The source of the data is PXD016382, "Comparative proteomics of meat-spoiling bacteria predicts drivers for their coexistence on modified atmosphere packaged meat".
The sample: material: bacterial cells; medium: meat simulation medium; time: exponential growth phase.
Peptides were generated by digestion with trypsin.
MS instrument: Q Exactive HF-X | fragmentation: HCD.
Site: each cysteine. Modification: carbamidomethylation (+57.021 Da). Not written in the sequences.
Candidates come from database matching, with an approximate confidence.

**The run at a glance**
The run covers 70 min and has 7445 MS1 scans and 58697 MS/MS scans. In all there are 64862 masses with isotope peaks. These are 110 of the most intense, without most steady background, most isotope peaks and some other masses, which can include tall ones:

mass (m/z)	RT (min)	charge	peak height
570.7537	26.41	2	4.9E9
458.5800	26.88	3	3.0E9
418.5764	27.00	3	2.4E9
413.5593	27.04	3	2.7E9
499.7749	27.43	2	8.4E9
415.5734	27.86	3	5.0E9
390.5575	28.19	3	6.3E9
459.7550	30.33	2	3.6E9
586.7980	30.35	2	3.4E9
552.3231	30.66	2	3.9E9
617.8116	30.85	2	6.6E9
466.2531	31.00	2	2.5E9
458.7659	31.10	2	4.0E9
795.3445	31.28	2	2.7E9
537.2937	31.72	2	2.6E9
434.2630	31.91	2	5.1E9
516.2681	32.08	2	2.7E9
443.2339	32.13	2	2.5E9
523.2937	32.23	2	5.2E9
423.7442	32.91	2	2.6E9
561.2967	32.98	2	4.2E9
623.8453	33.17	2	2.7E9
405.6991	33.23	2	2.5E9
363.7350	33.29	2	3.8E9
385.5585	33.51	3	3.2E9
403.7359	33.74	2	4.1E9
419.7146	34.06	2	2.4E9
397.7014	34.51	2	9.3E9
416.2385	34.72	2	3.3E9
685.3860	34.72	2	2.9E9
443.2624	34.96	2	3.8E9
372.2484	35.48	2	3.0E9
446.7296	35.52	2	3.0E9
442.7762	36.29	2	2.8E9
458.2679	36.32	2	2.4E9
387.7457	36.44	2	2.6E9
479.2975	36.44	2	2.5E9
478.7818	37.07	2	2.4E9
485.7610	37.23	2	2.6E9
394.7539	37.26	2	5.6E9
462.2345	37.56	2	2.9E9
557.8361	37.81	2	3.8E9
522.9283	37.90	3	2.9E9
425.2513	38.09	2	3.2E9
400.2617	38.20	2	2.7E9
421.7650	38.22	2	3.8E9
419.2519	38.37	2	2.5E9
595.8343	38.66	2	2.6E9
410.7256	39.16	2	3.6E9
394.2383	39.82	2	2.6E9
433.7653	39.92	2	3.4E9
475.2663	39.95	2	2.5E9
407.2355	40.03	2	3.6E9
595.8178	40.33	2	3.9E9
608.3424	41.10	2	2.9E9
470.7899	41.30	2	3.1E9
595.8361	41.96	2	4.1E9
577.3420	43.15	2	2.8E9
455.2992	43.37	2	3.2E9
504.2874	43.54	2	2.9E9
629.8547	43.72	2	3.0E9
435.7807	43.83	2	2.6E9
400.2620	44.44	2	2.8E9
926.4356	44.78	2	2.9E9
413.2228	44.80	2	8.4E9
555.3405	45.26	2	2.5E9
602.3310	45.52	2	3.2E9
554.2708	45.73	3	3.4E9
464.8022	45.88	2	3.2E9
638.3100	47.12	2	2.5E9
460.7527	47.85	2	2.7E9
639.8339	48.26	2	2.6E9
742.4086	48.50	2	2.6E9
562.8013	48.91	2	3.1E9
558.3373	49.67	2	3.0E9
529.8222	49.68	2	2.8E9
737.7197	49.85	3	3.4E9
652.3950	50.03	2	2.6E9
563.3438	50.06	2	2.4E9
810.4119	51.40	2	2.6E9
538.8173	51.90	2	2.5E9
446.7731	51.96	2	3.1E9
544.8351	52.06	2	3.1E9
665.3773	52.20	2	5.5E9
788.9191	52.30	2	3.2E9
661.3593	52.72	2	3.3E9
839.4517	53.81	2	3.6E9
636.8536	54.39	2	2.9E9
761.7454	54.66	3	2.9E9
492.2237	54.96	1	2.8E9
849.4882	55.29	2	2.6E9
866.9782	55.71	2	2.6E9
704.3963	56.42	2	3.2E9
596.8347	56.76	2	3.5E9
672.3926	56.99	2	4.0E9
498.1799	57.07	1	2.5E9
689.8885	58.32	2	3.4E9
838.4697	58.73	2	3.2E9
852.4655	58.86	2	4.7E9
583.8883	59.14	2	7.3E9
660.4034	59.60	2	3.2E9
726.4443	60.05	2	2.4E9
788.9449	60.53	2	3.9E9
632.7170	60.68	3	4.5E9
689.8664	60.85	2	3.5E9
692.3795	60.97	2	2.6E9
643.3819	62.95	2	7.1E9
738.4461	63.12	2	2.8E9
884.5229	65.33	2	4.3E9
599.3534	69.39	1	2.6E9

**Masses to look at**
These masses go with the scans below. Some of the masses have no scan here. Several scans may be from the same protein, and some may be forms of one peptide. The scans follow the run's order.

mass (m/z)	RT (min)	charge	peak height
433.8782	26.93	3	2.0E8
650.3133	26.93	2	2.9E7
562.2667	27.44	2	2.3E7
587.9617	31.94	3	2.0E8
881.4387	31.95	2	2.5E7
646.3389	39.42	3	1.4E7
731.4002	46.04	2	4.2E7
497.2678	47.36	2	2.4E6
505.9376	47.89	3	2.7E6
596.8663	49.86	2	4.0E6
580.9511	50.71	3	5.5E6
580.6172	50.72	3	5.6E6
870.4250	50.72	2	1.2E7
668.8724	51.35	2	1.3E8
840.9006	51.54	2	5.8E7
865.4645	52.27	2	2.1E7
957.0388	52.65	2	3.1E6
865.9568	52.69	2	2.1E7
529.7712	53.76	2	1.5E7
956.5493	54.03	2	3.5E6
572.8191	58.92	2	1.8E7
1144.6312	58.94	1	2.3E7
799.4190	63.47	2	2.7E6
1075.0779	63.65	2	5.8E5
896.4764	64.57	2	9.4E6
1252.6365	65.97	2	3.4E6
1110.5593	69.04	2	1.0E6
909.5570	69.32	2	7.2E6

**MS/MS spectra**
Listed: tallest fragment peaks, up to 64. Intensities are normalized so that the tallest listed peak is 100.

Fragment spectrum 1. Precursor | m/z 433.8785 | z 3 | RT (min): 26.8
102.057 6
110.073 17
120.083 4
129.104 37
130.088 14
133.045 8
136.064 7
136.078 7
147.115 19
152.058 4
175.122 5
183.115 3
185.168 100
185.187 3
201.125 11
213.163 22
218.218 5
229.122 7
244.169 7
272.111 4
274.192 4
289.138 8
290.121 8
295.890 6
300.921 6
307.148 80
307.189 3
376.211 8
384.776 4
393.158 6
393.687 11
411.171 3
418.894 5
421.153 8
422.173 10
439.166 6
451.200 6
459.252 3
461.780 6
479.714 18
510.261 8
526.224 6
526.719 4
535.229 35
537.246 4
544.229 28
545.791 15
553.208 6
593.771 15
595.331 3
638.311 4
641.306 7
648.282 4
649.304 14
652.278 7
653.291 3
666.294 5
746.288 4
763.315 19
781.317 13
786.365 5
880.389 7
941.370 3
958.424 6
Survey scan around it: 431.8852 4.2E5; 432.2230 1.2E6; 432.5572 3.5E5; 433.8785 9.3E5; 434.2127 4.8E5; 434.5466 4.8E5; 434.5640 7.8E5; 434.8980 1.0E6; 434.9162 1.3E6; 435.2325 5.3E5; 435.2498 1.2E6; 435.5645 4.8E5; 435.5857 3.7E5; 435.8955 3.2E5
Assignment: LVEGDHNIDCK
Confidence: 0.99
From: Alkylphosphonate uptake protein in phosphonate metabolism (phnA, A0A1D2KFW7)
Fragment assignments:
imm. E: 102.06
imm. H: 110.07
y1-H2O: 129.10
y1-NH3: 130.09
imm. C(cam): 133.05
y1: 147.12
a2: 185.17
internal VE-CO: 201.13
b2: 213.16
internal VE: 229.12
y2-H2O: 289.14
y2-NH3: 290.12
y2: 307.15
y6²⁺: 393.69
y3: 422.17
internal EGDH: 439.17
y7²⁺: 451.20
y8²⁺: 479.71
y9-H2O²⁺: 535.23
y9²⁺: 544.23
y10²⁺: 593.77
y5: 649.30
y6: 786.37
y8: 958.42

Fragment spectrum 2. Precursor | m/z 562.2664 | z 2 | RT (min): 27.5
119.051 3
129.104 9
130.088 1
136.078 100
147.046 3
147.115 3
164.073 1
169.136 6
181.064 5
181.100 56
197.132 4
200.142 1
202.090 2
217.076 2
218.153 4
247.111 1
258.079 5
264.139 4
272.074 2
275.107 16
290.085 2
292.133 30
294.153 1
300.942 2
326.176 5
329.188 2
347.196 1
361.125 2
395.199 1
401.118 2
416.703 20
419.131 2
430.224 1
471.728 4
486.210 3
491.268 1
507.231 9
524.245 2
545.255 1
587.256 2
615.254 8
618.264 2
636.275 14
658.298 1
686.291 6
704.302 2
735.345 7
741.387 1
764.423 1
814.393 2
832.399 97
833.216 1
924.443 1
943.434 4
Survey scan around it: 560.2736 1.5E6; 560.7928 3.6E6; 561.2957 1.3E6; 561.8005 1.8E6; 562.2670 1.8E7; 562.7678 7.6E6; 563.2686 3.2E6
Assignment: YQPVECEAK
Confidence: 0.99
From: Putative sugar-phosphate epimerase/isomerase (iolH, A0A1D2KWU2)
Fragment assignments:
y1-H2O: 129.10
y1-NH3: 130.09
imm. Y: 136.08
y1: 147.12
internal PV-CO: 169.14
internal PV: 197.13
y2-H2O: 200.14
y2: 218.15
a2: 264.14
internal EC-H2O: 272.07
b2-NH3: 275.11
internal EC: 290.09
b2: 292.13
internal PVE: 326.18
y3-H2O: 329.19
y3: 347.20
internal CEA: 361.13
internal ECE-H2O: 401.12
y7²⁺: 416.70
internal ECE: 419.13
y8-H2O²⁺: 471.73
internal PVEC: 486.21
y4: 507.23
internal PVECE: 615.25
y5-H2O: 618.26
y5: 636.28
internal PVECEA: 686.29
y6: 735.35
y7-H2O: 814.39
y7: 832.40
y8-NH3: 943.43

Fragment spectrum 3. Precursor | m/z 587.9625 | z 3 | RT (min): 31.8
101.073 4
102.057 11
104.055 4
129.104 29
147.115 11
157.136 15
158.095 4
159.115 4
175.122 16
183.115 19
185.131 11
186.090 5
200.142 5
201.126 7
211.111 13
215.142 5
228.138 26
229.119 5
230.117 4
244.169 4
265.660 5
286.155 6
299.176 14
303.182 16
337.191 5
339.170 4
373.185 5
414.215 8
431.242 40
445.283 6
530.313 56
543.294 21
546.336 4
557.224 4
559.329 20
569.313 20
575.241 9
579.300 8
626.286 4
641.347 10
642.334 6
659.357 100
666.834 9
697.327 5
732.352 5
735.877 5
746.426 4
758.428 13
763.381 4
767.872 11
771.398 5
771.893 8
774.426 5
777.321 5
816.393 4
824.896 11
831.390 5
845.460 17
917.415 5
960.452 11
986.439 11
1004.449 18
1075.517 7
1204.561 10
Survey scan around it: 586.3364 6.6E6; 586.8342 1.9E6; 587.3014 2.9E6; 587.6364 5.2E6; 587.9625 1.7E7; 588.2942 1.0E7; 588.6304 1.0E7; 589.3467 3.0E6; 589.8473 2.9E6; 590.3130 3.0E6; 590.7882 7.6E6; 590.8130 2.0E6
Assignment: LNAMKEDDSVEVQQR
Confidence: 0.99
From: DUF1797 domain-containing protein (ykuJ, A0A1D2KYE3)
Fragment assignments:
imm. Q: 101.07
imm. E: 102.06
imm. M: 104.06
y1-NH3: 158.10
y1: 175.12
internal NA: 186.09
a2: 200.14
b2-NH3: 211.11
b2: 228.14
y4²⁺: 265.66
y2-NH3: 286.16
b3: 299.18
y2: 303.18
y3-NH3: 414.22
y3: 431.24
y4: 530.31
y5-H2O: 641.35
y5-NH3: 642.33
y5: 659.36
y11²⁺: 666.83
y12²⁺: 732.35
y6: 758.43
y13²⁺: 767.87
y14²⁺: 824.90
y7: 845.46
b8: 917.42
b9-H2O: 986.44
b9: 1004.45
y9: 1075.52
y10: 1204.56

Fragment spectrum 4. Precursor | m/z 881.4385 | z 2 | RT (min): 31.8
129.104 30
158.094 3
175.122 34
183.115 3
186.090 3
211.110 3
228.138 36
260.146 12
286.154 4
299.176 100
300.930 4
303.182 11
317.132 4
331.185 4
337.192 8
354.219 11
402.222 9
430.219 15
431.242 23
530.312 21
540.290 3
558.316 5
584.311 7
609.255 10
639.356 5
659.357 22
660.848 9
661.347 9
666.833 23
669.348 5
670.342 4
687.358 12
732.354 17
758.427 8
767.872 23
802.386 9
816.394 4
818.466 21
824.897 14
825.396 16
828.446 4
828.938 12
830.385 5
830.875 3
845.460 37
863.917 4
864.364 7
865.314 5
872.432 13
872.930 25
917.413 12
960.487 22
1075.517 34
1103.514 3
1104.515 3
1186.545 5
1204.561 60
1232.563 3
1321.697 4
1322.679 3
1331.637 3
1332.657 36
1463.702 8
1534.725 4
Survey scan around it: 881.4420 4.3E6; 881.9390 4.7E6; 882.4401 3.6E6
Same neutral mass as scan 3, at another charge and at about the same time. Recurring here: that scan's y6, y7, y9, y10, y11²⁺, y12²⁺, y13²⁺ and y14²⁺.
Assignment: LNAMKEDDSVEVQQR
Confidence: 0.99
From: DUF1797 domain-containing protein (ykuJ, A0A1D2KYE3)
Fragment assignments:
y1-NH3: 158.09
y1: 175.12
internal NA: 186.09
b2-NH3: 211.11
b2: 228.14
internal MK: 260.15
y2-NH3: 286.15
b3: 299.18
y2: 303.18
internal NAM: 317.13
internal AMK: 331.19
a4: 402.22
b4: 430.22
y3: 431.24
y4: 530.31
b5: 558.32
y5: 659.36
y11²⁺: 666.83
b6-H2O: 669.35
b6: 687.36
y12²⁺: 732.35
y6: 758.43
y13²⁺: 767.87
b7: 802.39
y14²⁺: 824.90
y14²⁺ isotope: 825.40
y7: 845.46
p-H2O²⁺: 872.43
p-NH3²⁺: 872.93
b8: 917.41
y8: 960.49
y9: 1075.52
b10: 1103.51
b10 isotope: 1104.52
y10-H2O: 1186.55
y10: 1204.56
b11: 1232.56
b12: 1331.64
y11: 1332.66
y12: 1463.70

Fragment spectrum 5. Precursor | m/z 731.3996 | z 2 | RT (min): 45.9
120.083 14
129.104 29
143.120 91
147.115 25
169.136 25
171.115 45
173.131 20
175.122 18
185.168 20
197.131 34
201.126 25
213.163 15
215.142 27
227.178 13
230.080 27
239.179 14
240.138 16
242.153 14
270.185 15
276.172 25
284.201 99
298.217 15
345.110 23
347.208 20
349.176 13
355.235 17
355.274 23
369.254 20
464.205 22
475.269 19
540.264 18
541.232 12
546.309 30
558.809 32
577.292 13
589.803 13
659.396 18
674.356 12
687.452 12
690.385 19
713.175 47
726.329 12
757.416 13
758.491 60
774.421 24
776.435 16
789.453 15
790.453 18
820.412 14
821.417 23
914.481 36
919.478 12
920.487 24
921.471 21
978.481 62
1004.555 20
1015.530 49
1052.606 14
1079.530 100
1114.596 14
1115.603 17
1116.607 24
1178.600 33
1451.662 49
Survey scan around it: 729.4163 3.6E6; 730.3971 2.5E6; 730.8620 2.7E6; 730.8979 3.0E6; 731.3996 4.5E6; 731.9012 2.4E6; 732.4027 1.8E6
Assignment: LGIVTGM[Oxidation]DLAQATR
Confidence: 0.99
From: Divalent metal cation transporter MntH (mntH, A0A1D2KA37)
Fragment assignments:
a2: 143.12
b2: 171.12
y1: 175.12
internal GIV: 270.19
y2: 276.17
b3: 284.20
y3: 347.21
y4: 475.27
y10²⁺: 540.26
y5: 546.31
y11²⁺: 589.80
y6: 659.40
y7: 774.42
y9-CH4SO: 914.48
y9: 978.48
y10-CH4SO: 1015.53
y10: 1079.53
y11-CH4SO: 1114.60
y11-CH4SO isotope: 1115.60
y11-CH4SO 2nd isotope: 1116.61
y11: 1178.60

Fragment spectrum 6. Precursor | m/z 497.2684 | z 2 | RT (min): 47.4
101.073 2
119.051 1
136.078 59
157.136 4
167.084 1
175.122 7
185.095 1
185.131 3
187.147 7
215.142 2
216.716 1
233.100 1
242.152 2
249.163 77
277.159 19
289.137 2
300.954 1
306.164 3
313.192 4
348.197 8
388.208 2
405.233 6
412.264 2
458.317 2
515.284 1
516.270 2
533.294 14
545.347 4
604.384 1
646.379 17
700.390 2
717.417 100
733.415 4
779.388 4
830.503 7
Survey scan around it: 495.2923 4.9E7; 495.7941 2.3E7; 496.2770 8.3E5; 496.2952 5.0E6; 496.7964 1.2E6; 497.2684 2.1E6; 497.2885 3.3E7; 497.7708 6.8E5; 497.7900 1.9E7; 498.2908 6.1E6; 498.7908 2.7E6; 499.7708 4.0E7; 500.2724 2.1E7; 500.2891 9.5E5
Assignment: not identified

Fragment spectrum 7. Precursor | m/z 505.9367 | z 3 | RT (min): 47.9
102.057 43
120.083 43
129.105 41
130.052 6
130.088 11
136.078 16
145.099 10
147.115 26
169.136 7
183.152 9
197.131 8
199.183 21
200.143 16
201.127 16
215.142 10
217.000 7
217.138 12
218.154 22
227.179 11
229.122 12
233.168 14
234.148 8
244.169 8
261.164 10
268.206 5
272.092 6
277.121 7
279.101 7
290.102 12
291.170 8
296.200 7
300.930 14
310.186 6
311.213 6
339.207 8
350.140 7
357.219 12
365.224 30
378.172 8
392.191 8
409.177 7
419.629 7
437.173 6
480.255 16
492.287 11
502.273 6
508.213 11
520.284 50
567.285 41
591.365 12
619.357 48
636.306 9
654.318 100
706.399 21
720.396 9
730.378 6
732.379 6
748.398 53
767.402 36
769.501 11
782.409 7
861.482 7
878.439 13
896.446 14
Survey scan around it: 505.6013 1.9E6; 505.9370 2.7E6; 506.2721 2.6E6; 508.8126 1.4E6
Assignment: unknown

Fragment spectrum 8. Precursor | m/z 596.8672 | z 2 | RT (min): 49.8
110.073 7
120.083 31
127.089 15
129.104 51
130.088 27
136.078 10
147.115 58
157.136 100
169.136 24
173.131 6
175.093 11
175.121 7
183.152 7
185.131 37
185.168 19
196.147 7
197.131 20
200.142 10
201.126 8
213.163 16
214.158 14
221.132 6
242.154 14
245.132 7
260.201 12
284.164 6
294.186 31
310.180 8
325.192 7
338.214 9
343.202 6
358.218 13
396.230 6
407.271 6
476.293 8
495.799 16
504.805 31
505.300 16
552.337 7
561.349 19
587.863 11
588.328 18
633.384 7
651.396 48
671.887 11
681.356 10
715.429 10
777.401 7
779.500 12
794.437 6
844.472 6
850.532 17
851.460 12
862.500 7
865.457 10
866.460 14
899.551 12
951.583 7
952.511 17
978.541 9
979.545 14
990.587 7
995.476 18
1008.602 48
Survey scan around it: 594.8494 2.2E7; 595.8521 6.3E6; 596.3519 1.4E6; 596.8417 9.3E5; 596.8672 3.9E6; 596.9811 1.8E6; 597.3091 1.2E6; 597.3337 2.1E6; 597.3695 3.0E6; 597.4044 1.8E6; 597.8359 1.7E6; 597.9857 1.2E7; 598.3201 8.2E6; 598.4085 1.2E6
Assignment: ALGTAKPFLFK
Confidence: 0.99
From: Component of an iron-sulfur oxidase (lutB, A0A1D2KNF7)
Fragment assignments:
imm. F: 120.08
y1-H2O: 129.10
y1-NH3: 130.09
y1: 147.12
a2: 157.14
b2: 185.13
internal AK: 200.14
a3: 214.16
b3: 242.15
internal PF: 245.13
y2: 294.19
b4-H2O: 325.19
b4: 343.20
internal PFL: 358.22
b5-H2O: 396.23
y3: 407.27
y8²⁺: 476.29
y9-H2O²⁺: 495.80
y9²⁺: 504.81
y10-H2O²⁺: 552.34
y10²⁺: 561.35
p-H2O²⁺: 587.86
y5: 651.40
y6: 779.50
y7: 850.53
b9: 899.55
y8: 951.58
y9-H2O: 990.59
y9: 1008.60

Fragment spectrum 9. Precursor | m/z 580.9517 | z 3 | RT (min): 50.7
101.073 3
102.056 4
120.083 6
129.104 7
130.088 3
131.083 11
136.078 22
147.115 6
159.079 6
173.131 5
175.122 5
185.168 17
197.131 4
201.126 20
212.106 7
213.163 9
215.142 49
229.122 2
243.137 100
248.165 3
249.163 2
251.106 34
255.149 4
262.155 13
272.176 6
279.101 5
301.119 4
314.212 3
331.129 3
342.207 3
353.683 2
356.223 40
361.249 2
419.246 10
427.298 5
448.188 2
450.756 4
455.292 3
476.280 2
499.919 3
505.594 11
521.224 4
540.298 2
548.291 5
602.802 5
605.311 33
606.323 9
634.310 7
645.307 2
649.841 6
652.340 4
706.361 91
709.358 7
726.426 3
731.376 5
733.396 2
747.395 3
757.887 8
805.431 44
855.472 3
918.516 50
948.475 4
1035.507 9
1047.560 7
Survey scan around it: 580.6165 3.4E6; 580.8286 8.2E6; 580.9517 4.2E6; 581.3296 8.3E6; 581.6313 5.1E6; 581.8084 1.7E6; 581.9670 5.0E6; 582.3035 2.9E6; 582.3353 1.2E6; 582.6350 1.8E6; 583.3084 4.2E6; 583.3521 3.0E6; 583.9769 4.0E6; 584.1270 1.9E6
Assignment: DYYSDQLEHLDLTK with an M+1 precursor
Confidence: 0.90
From: hydroxyethylthiazole kinase (BTBSAS_10272, A0A2X0RWJ1)
Fragment assignments:
imm. Q: 101.07
imm. E: 102.06
y1-H2O: 129.10
y1-NH3: 130.09
imm. Y: 136.08
y1: 147.12
y2: 248.17
a2: 251.11
b2: 279.10
y3: 361.25
y4: 476.28
y9-NH3²⁺: 540.30
y10²⁺: 606.32
y11²⁺: 649.84
y6: 726.43
y12²⁺: 731.38
y7: 855.47

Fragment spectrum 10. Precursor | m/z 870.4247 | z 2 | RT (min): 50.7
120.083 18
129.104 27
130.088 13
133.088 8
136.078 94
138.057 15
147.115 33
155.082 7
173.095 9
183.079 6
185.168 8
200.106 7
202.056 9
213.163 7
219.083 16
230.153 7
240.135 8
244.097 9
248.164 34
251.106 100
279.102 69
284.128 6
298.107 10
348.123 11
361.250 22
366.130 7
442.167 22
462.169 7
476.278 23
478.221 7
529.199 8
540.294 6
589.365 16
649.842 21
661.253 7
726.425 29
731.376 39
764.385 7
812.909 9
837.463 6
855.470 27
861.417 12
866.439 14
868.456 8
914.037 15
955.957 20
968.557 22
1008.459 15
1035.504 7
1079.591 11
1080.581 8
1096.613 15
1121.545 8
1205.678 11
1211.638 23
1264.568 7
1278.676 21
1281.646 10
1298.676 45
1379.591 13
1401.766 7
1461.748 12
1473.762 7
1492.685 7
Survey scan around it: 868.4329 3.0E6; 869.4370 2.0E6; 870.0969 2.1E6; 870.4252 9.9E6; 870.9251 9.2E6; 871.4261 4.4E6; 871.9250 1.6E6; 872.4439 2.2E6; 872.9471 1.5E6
Assignment: DYYSDQLEHLDLTK
Confidence: 0.99
From: hydroxyethylthiazole kinase (BTBSAS_10272, A0A2X0RWJ1)
Fragment assignments:
y1-H2O: 129.10
y1-NH3: 130.09
imm. Y: 136.08
y1: 147.12
y2-H2O: 230.15
internal DQ: 244.10
y2: 248.16
a2: 251.11
b2: 279.10
y3: 361.25
b3: 442.17
y4: 476.28
b4: 529.20
y9-NH3²⁺: 540.29
y5: 589.37
y11²⁺: 649.84
y6: 726.43
y12²⁺: 731.38
y13²⁺: 812.91
y7-H2O: 837.46
y7: 855.47
p-H2O²⁺: 861.42
y8: 968.56
y9-NH3: 1079.59
y9: 1096.61
y10: 1211.64
b10: 1264.57
y11-NH3: 1281.65
y11: 1298.68
b11: 1379.59
y12: 1461.75
b12: 1492.69

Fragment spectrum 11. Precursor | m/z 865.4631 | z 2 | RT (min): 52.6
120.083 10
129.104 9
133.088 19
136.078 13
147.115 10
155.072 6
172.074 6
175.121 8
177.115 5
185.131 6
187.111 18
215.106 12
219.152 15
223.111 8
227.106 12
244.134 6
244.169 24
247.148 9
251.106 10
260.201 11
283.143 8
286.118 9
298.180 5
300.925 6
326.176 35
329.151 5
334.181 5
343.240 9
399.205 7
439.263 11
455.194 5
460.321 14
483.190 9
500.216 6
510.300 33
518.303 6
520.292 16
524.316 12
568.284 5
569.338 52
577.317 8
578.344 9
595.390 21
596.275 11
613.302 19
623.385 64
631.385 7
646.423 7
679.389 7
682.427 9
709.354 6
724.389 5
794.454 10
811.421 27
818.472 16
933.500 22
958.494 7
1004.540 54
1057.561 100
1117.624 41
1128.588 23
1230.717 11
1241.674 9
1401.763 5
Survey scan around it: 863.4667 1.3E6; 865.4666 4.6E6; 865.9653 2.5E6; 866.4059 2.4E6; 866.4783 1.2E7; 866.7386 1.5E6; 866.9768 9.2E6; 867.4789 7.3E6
Assignment: DVNGNLLADGDSVTVIK
Confidence: 0.99
From: Alkylphosphonate uptake protein in phosphonate metabolism (phnA, A0A1D2KFW7)
Fragment assignments:
y1-H2O: 129.10
y1: 147.12
a2: 187.11
b2: 215.11
y2: 260.20
internal NGN: 286.12
b3: 329.15
internal NGNL: 399.21
y4: 460.32
b5-NH3: 483.19
b5: 500.22
b6-NH3: 596.28
b6: 613.30
y6: 646.42
b7-NH3: 709.35
y8: 818.47
y9: 933.50
y10: 1004.54
y11: 1117.62
y12: 1230.72

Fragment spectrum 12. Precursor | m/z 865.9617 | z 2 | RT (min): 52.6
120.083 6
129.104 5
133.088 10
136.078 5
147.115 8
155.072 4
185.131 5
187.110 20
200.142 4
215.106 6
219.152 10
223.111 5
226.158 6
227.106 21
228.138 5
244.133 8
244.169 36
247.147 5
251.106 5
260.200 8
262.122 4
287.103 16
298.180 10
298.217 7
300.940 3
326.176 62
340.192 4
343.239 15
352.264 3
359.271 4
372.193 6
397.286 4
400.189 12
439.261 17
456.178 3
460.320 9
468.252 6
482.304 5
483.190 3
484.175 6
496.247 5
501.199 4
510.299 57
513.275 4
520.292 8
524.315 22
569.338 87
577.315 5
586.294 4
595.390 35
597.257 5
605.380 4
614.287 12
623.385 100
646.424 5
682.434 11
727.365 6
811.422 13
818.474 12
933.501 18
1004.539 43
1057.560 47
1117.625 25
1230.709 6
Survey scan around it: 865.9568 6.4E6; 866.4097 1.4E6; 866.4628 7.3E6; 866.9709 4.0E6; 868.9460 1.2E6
Compared with scan 11, this peptide measures about 1.00 Da heavier. The peaks in common include that scan's y2, y4, y6, y8, y9, y10, y11 and y12. Moved by the same mass: that scan's b6 to 614.29.
Assignment: DVN[Deamidated]GNLLADGDSVTVIK
Confidence: 0.95
From: Alkylphosphonate uptake protein in phosphonate metabolism (phnA, A0A1D2KFW7)
Fragment assignments:
y1-H2O: 129.10
y1: 147.12
a2: 187.11
b2: 215.11
y2: 260.20
internal N[Deamidated]GN: 287.10
internal LLA: 298.22
y3: 359.27
internal N[Deamidated]GNL: 400.19
y4: 460.32
b5-H2O: 483.19
b5-NH3: 484.18
b5: 501.20
a6: 586.29
b6-NH3: 597.26
b6: 614.29
y6: 646.42
b7: 727.37
y8: 818.47
y9: 933.50
y10: 1004.54
y11: 1117.63
y12: 1230.71

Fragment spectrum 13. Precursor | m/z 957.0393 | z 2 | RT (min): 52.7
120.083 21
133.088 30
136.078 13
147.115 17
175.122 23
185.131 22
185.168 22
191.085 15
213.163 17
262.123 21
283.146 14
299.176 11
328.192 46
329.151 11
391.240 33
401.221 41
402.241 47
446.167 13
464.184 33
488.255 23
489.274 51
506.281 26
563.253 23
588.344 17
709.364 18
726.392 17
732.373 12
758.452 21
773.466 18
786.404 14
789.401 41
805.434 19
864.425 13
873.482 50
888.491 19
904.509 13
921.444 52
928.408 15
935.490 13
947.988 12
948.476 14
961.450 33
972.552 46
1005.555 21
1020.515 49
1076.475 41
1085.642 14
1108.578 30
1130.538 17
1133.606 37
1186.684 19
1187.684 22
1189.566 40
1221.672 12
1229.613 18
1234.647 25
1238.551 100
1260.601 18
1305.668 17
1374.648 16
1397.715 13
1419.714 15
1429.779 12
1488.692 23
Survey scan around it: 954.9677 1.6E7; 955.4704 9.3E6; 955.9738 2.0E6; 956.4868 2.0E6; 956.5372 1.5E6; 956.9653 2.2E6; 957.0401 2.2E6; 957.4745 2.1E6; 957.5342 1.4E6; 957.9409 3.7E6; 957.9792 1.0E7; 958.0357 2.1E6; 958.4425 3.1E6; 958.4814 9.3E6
Assignment: ALLGQNETIVN[Deamidated]GLVSPTGK with an M+1 precursor
Confidence: 0.80
From: 2-dehydro-3-deoxy-phosphogluconate aldolase (dgaF, A0A1D2LSL6), if the peptide is right
Fragment assignments:
y1: 147.12
b2: 185.13
internal LGQ: 299.18
internal IVN[Deamidated]: 328.19
y4: 402.24
y5: 489.27
y6: 588.34
b7-NH3: 709.36
b7: 726.39
y8: 758.45
y9: 873.48
y10: 972.55
y11: 1085.64
y12: 1186.68
y12 isotope: 1187.68
y14: 1429.78

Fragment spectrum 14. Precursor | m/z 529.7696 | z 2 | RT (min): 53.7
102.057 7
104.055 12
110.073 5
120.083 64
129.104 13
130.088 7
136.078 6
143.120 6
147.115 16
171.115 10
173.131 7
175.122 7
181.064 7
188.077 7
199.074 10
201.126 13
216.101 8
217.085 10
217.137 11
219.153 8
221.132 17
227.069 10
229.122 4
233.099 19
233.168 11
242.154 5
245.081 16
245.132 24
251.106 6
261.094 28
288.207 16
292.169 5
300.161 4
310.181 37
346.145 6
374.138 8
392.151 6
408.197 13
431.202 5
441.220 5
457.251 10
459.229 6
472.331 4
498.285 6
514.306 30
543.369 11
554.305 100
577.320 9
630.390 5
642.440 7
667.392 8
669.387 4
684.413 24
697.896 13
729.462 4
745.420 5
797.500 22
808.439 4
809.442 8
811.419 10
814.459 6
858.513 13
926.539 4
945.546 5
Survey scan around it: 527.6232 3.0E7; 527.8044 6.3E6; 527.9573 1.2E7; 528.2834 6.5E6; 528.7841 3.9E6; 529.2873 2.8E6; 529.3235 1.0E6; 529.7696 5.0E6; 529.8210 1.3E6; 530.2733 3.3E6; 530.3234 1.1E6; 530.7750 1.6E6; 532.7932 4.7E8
Assignment: EDFIPFYK
Confidence: 0.99
From: Putative sugar-phosphate epimerase/isomerase (iolH, A0A1D2KWU2)
Fragment assignments:
a1: 102.06
imm. F: 120.08
y1-H2O: 129.10
y1-NH3: 130.09
imm. Y: 136.08
y1: 147.12
a2: 217.09
b2-H2O: 227.07
b2: 245.08
y2-H2O: 292.17
y2: 310.18
b3-H2O: 374.14
b3: 392.15
internal PFY: 408.20
y3: 457.25
y4: 554.31
y5: 667.39
y6: 814.46
Probably mixed in: MEIGIPELR (2+, m/z 529.30): y1 175.12, b2 261.09, y2 288.21, b4 431.20, y4 514.31, y6 684.41, y7 797.50, y8 926.54

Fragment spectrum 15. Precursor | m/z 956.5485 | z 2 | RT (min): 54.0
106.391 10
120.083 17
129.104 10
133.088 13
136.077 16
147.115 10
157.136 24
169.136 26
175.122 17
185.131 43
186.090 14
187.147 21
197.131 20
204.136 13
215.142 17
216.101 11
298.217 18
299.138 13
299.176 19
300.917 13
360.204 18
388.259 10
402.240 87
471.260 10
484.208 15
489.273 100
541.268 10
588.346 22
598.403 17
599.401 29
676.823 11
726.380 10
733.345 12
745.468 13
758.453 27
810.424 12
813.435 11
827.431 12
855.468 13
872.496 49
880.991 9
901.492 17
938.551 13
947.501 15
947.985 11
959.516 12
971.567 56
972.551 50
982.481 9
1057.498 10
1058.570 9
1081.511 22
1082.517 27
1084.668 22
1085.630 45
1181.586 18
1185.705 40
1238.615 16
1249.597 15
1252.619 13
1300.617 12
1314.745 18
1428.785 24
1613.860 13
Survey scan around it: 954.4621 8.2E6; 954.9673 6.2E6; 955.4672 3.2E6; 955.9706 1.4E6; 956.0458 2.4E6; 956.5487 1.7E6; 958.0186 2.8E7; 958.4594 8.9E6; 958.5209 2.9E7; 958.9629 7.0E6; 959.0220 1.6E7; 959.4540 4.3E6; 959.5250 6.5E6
Assignment: ALLGQNETIVNGLVSPTGK with an M+1 precursor
Confidence: 0.99
From: 2-dehydro-3-deoxy-phosphogluconate aldolase (dgaF, A0A1D2LSL6)
Fragment assignments:
y1-H2O: 129.10
y1: 147.12
a2: 157.14
b2: 185.13
internal GQ: 186.09
internal TI-CO: 187.15
internal TI-H2O: 197.13
y2: 204.14
internal TI: 215.14
b3: 298.22
internal LGQ: 299.18
y4: 402.24
y5-H2O: 471.26
y5: 489.27
y6: 588.35
b7: 726.38
y8: 758.45
b8: 827.43
y9-NH3: 855.47
y9: 872.50
y10: 971.57
y12: 1185.71
y13: 1314.75
y14: 1428.79
y16: 1613.86

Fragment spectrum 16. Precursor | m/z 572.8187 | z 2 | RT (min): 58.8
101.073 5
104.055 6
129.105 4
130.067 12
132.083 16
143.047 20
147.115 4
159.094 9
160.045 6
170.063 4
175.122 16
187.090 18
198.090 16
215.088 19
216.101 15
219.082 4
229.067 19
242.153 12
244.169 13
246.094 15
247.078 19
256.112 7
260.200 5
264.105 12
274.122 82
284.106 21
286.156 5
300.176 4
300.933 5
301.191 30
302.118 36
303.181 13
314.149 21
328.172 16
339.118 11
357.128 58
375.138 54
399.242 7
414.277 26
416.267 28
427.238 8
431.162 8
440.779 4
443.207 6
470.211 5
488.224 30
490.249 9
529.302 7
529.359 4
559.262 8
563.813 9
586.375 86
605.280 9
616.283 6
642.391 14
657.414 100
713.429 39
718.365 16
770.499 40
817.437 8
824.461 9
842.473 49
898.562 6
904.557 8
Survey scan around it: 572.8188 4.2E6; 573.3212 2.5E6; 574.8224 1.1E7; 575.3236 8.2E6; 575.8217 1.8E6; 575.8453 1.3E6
Assignment: [Formyl]-MSQLAGIIQR
Confidence: 0.85
Other contenders: MS[Formyl]QLAGIIQR, 0.05
The peaks do not settle the modification site.
From: DUF1797 domain-containing protein (ykuJ, A0A1D2KYE3)
Fragment assignments, taking the likeliest candidate:
imm. Q: 101.07
imm. M: 104.06
b1: 160.05
y1: 175.12
internal SQ-H2O: 198.09
internal SQ: 216.10
a2: 219.08
b2-H2O: 229.07
internal QL: 242.15
b2: 247.08
y2-NH3: 286.16
y2: 303.18
b3-H2O: 357.13
b3: 375.14
y3-NH3: 399.24
y3: 416.27
b4-H2O: 470.21
b4: 488.22
b5: 559.26
p-H2O²⁺: 563.81
y5: 586.38
b6: 616.28
y6: 657.41
y7: 770.50
y8: 898.56

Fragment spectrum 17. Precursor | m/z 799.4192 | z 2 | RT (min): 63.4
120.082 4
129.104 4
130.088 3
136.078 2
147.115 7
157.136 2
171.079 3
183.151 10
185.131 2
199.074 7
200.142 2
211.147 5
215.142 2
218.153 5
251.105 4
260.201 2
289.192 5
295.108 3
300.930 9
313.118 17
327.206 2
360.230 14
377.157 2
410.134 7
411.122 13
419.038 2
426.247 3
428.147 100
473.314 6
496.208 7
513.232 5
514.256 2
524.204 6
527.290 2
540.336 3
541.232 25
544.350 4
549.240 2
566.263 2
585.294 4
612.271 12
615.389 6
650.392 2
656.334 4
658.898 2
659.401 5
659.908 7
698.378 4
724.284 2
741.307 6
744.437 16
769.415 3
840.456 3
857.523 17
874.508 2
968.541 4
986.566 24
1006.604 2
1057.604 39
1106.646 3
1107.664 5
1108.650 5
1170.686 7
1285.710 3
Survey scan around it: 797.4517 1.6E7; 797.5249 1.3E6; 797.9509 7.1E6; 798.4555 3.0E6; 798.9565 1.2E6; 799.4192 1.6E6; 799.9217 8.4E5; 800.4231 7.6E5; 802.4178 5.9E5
Assignment: no confident match

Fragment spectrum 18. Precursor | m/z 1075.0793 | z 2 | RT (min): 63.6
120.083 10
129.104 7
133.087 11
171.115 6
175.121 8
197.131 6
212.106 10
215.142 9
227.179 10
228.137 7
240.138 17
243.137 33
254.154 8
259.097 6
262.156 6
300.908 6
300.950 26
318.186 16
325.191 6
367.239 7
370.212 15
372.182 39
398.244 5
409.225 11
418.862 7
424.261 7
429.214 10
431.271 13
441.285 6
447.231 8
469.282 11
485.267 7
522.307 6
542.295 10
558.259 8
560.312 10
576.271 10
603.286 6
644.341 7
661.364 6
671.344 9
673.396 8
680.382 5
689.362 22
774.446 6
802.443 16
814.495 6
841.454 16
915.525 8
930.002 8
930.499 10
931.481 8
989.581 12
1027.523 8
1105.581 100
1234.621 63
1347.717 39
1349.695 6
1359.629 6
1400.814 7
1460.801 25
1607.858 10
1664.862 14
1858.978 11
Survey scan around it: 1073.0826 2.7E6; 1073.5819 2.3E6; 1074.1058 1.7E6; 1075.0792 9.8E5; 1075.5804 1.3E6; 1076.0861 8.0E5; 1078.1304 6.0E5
Assignment: LEEIGFLIEPAEQSAIFSR
Confidence: 0.99
From: 2-isopropylmalate synthase (leuA, A0A2X0RJE6)
Fragment assignments:
imm. F: 120.08
internal IG: 171.12
y1: 175.12
a2: 215.14
internal LI: 227.18
b2: 243.14
internal EE: 259.10
y2: 262.16
internal IGF: 318.19
b3: 372.18
y3: 409.23
internal IGFL: 431.27
internal EIGF: 447.23
b4: 485.27
y4: 522.31
b5: 542.30
a6: 661.36
b6-H2O: 671.34
y6: 680.38
b6: 689.36
a7: 774.45
b7: 802.44
b8: 915.53
y10: 1105.58
y11: 1234.62
y12: 1347.72
y13: 1460.80
y14: 1607.86
y15: 1664.86

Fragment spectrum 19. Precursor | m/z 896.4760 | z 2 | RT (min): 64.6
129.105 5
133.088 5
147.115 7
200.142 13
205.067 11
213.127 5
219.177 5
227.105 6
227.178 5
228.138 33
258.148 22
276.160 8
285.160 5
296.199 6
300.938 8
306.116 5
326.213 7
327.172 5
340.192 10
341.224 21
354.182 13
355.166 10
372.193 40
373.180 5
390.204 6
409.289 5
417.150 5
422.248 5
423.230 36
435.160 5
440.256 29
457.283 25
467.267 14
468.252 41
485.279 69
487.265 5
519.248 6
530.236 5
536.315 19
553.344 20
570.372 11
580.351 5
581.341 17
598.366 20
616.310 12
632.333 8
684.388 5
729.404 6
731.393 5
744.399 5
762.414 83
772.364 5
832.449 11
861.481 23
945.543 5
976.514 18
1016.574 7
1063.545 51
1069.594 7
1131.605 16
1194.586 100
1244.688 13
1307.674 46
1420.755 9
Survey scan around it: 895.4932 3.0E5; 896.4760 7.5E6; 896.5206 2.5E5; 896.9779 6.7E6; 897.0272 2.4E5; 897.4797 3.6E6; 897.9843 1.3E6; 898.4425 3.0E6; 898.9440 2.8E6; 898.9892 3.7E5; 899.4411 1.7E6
Assignment: SGINLIMSDVPEIFEK
Confidence: 0.99
From: hydroxyethylthiazole kinase (BTBSAS_10272, A0A2X0RWJ1)
Fragment assignments:
y1-H2O: 129.11
y1: 147.12
internal IN-CO: 200.14
internal PE: 227.11
internal LI: 227.18
internal IN: 228.14
b3: 258.15
y2: 276.16
internal GIN: 285.16
internal PEI: 340.19
internal INL: 341.22
b4-H2O: 354.18
b4-NH3: 355.17
b4: 372.19
y3: 423.23
a5: 457.28
b5-H2O: 467.27
b5-NH3: 468.25
b5: 485.28
internal PEIF: 487.27
internal EIFE: 519.25
y4: 536.32
a6: 570.37
b6-H2O: 580.35
b6-NH3: 581.34
b6: 598.37
internal PEIFE: 616.31
b7: 729.40
y6-H2O: 744.40
y6: 762.41
y7: 861.48
y8: 976.51
y9: 1063.55
y10: 1194.59
y11: 1307.67
y12: 1420.76

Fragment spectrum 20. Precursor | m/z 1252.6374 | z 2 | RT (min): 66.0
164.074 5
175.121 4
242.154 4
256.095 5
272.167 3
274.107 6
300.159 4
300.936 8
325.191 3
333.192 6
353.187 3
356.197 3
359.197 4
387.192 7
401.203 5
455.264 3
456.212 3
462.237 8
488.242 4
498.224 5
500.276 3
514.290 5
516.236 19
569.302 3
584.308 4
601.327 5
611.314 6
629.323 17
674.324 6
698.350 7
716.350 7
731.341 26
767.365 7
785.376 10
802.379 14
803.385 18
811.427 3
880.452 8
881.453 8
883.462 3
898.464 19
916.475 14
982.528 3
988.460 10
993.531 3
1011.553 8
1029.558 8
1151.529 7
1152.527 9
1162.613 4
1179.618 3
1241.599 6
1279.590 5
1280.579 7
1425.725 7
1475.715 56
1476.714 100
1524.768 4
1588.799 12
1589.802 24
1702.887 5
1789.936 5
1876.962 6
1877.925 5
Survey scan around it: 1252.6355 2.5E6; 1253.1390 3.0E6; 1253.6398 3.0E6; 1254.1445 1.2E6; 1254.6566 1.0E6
Assignment: DTGLEISSLLPVQYWAGPDESAR
Confidence: 0.99
From: Putative sugar-phosphate epimerase/isomerase (iolH, A0A1D2KWU2)
Fragment assignments:
y1: 175.12
b3-H2O: 256.10
b3: 274.11
internal GLE: 300.16
internal PVQ: 325.19
y3: 333.19
a4: 359.20
b4: 387.19
y4: 462.24
a5: 488.24
b5-H2O: 498.22
b5: 516.24
a6: 601.33
b6-H2O: 611.31
b6: 629.32
y6: 674.32
b7-H2O: 698.35
b7: 716.35
y7: 731.34
b8-H2O: 785.38
y8: 802.38
b8: 803.39
b9-H2O: 898.46
b9: 916.48
y9: 988.46
b10-H2O: 1011.55
b10: 1029.56
y10: 1151.53
y10 isotope: 1152.53
y11: 1279.59
y13: 1475.72
y13 isotope: 1476.71
y14: 1588.80
b15: 1702.89

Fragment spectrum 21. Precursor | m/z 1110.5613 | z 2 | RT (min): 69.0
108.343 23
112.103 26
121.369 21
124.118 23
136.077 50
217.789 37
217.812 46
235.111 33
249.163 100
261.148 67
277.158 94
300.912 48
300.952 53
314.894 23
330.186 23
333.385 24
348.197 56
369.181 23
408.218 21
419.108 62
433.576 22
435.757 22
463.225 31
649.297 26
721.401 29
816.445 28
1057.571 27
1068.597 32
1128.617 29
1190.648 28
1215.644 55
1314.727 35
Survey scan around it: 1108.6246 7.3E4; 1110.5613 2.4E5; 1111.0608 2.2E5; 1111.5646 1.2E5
Assignment: YLADGEQEVSAIQHALSFIE
Confidence: 0.90
From: hydroxyethylthiazole kinase (BTBSAS_10272, A0A2X0RWJ1)
Fragment assignments:
imm. Y: 136.08
internal SF: 235.11
a2: 249.16
y2: 261.15
b2: 277.16
b3-H2O: 330.19
b3: 348.20
y3: 408.22
b4: 463.23
b6: 649.30
y7: 816.45
y9: 1057.57
y10: 1128.62
y11: 1215.64
y12: 1314.73

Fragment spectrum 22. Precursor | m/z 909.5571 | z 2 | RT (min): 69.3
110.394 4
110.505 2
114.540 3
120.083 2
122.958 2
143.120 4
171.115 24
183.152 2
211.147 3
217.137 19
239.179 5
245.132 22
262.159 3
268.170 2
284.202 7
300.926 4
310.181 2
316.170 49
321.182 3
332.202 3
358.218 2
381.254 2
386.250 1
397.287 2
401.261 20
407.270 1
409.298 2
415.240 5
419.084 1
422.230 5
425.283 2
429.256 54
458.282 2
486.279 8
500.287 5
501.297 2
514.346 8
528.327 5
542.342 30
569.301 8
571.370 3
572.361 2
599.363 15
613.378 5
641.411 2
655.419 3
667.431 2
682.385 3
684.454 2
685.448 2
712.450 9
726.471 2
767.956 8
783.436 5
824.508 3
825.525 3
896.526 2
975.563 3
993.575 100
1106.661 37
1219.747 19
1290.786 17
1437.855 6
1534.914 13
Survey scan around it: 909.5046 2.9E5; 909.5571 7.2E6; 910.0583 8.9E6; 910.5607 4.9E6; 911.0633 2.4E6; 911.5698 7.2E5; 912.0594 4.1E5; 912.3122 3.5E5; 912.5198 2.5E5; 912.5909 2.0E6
Assignment: VALPFAIIPLTIFTSSK
Confidence: 0.99
From: Divalent metal cation transporter MntH (mntH, A0A1D2KA37)
Fragment assignments:
imm. F: 120.08
a2: 143.12
b2: 171.12
internal LP-CO: 183.15
internal LP: 211.15
internal PF-CO: 217.14
internal PF: 245.13
b3: 284.20
internal PFA: 316.17
y3: 321.18
internal FAI: 332.20
internal LPF: 358.22
b4: 381.25
y4: 422.23
internal IPLT: 425.28
internal ALPF: 429.26
b5: 528.33
internal PFAII: 542.34
y5: 569.30
a6: 571.37
b6: 599.36
y6: 682.39
a7: 684.45
b7: 712.45
y14²⁺: 767.96
y7: 783.44
y15²⁺: 824.51
y8: 896.53
y9-H2O: 975.56
y9: 993.58
y10: 1106.66
y11: 1219.75
y12: 1290.79
y13: 1437.86
y14: 1534.91

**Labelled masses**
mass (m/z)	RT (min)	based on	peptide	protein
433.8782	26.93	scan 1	LVEGDHNIDCK	phnA
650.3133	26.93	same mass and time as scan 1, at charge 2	LVEGDHNIDCK	phnA
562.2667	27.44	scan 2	YQPVECEAK	iolH
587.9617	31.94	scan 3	LNAMKEDDSVEVQQR	ykuJ
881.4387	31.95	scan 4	LNAMKEDDSVEVQQR	ykuJ
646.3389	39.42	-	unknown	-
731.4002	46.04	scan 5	LGIVTGM[Oxidation]DLAQATR	mntH
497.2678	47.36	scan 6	unknown	-
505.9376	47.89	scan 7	unknown	-
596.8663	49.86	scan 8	ALGTAKPFLFK	lutB
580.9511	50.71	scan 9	DYYSDQLEHLDLTK with an M+1 precursor	hydroxyethylthiazole kinase (A0A2X0RWJ1)
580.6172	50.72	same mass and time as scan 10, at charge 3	DYYSDQLEHLDLTK	hydroxyethylthiazole kinase (A0A2X0RWJ1)
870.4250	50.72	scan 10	DYYSDQLEHLDLTK	hydroxyethylthiazole kinase (A0A2X0RWJ1)
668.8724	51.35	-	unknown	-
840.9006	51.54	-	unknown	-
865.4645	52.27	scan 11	DVNGNLLADGDSVTVIK	phnA
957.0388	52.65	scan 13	ALLGQNETIVN[Deamidated]GLVSPTGK with an M+1 precursor (uncertain)	dgaF, if the peptide is right
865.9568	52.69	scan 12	DVN[Deamidated]GNLLADGDSVTVIK	phnA
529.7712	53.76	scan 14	EDFIPFYK	iolH
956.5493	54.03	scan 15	ALLGQNETIVNGLVSPTGK with an M+1 precursor	dgaF
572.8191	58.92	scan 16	[Formyl]-MSQLAGIIQR (site uncertain)	ykuJ
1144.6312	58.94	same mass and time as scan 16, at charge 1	[Formyl]-MSQLAGIIQR (site uncertain)	ykuJ
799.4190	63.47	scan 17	unknown	-
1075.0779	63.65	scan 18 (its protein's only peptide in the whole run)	LEEIGFLIEPAEQSAIFSR	leuA (rests on one peptide)
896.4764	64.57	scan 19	SGINLIMSDVPEIFEK	hydroxyethylthiazole kinase (A0A2X0RWJ1)
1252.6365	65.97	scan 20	DTGLEISSLLPVQYWAGPDESAR	iolH
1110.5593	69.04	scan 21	YLADGEQEVSAIQHALSFIE	hydroxyethylthiazole kinase (A0A2X0RWJ1)
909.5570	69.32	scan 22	VALPFAIIPLTIFTSSK	mntH

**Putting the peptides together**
- Scans 1, 11 and 12: 2 peptides of Alkylphosphonate uptake protein in phosphonate metabolism (phnA, A0A1D2KFW7). These scans cover residues 48-64 and 86-96 of its 113 residues.
- Scans 2, 14 and 20: 3 peptides of Putative sugar-phosphate epimerase/isomerase (iolH, A0A1D2KWU2). These scans cover residues 37-44, 62-84 and 115-123 of its 291 residues.
- Scans 3, 4 and 16: 2 peptides of DUF1797 domain-containing protein (ykuJ, A0A1D2KYE3). These scans cover residues 1-25 of its 77 residues.
- Scans 5 and 22: 2 peptides of Divalent metal cation transporter MntH (mntH, A0A1D2KA37). These scans cover residues 96-109 and 400-416 of its 452 residues.
- Scans 9, 10, 19 and 21: 3 peptides of hydroxyethylthiazole kinase (BTBSAS_10272, A0A2X0RWJ1). These scans cover residues 13-42 and 184-203 of its 203 residues.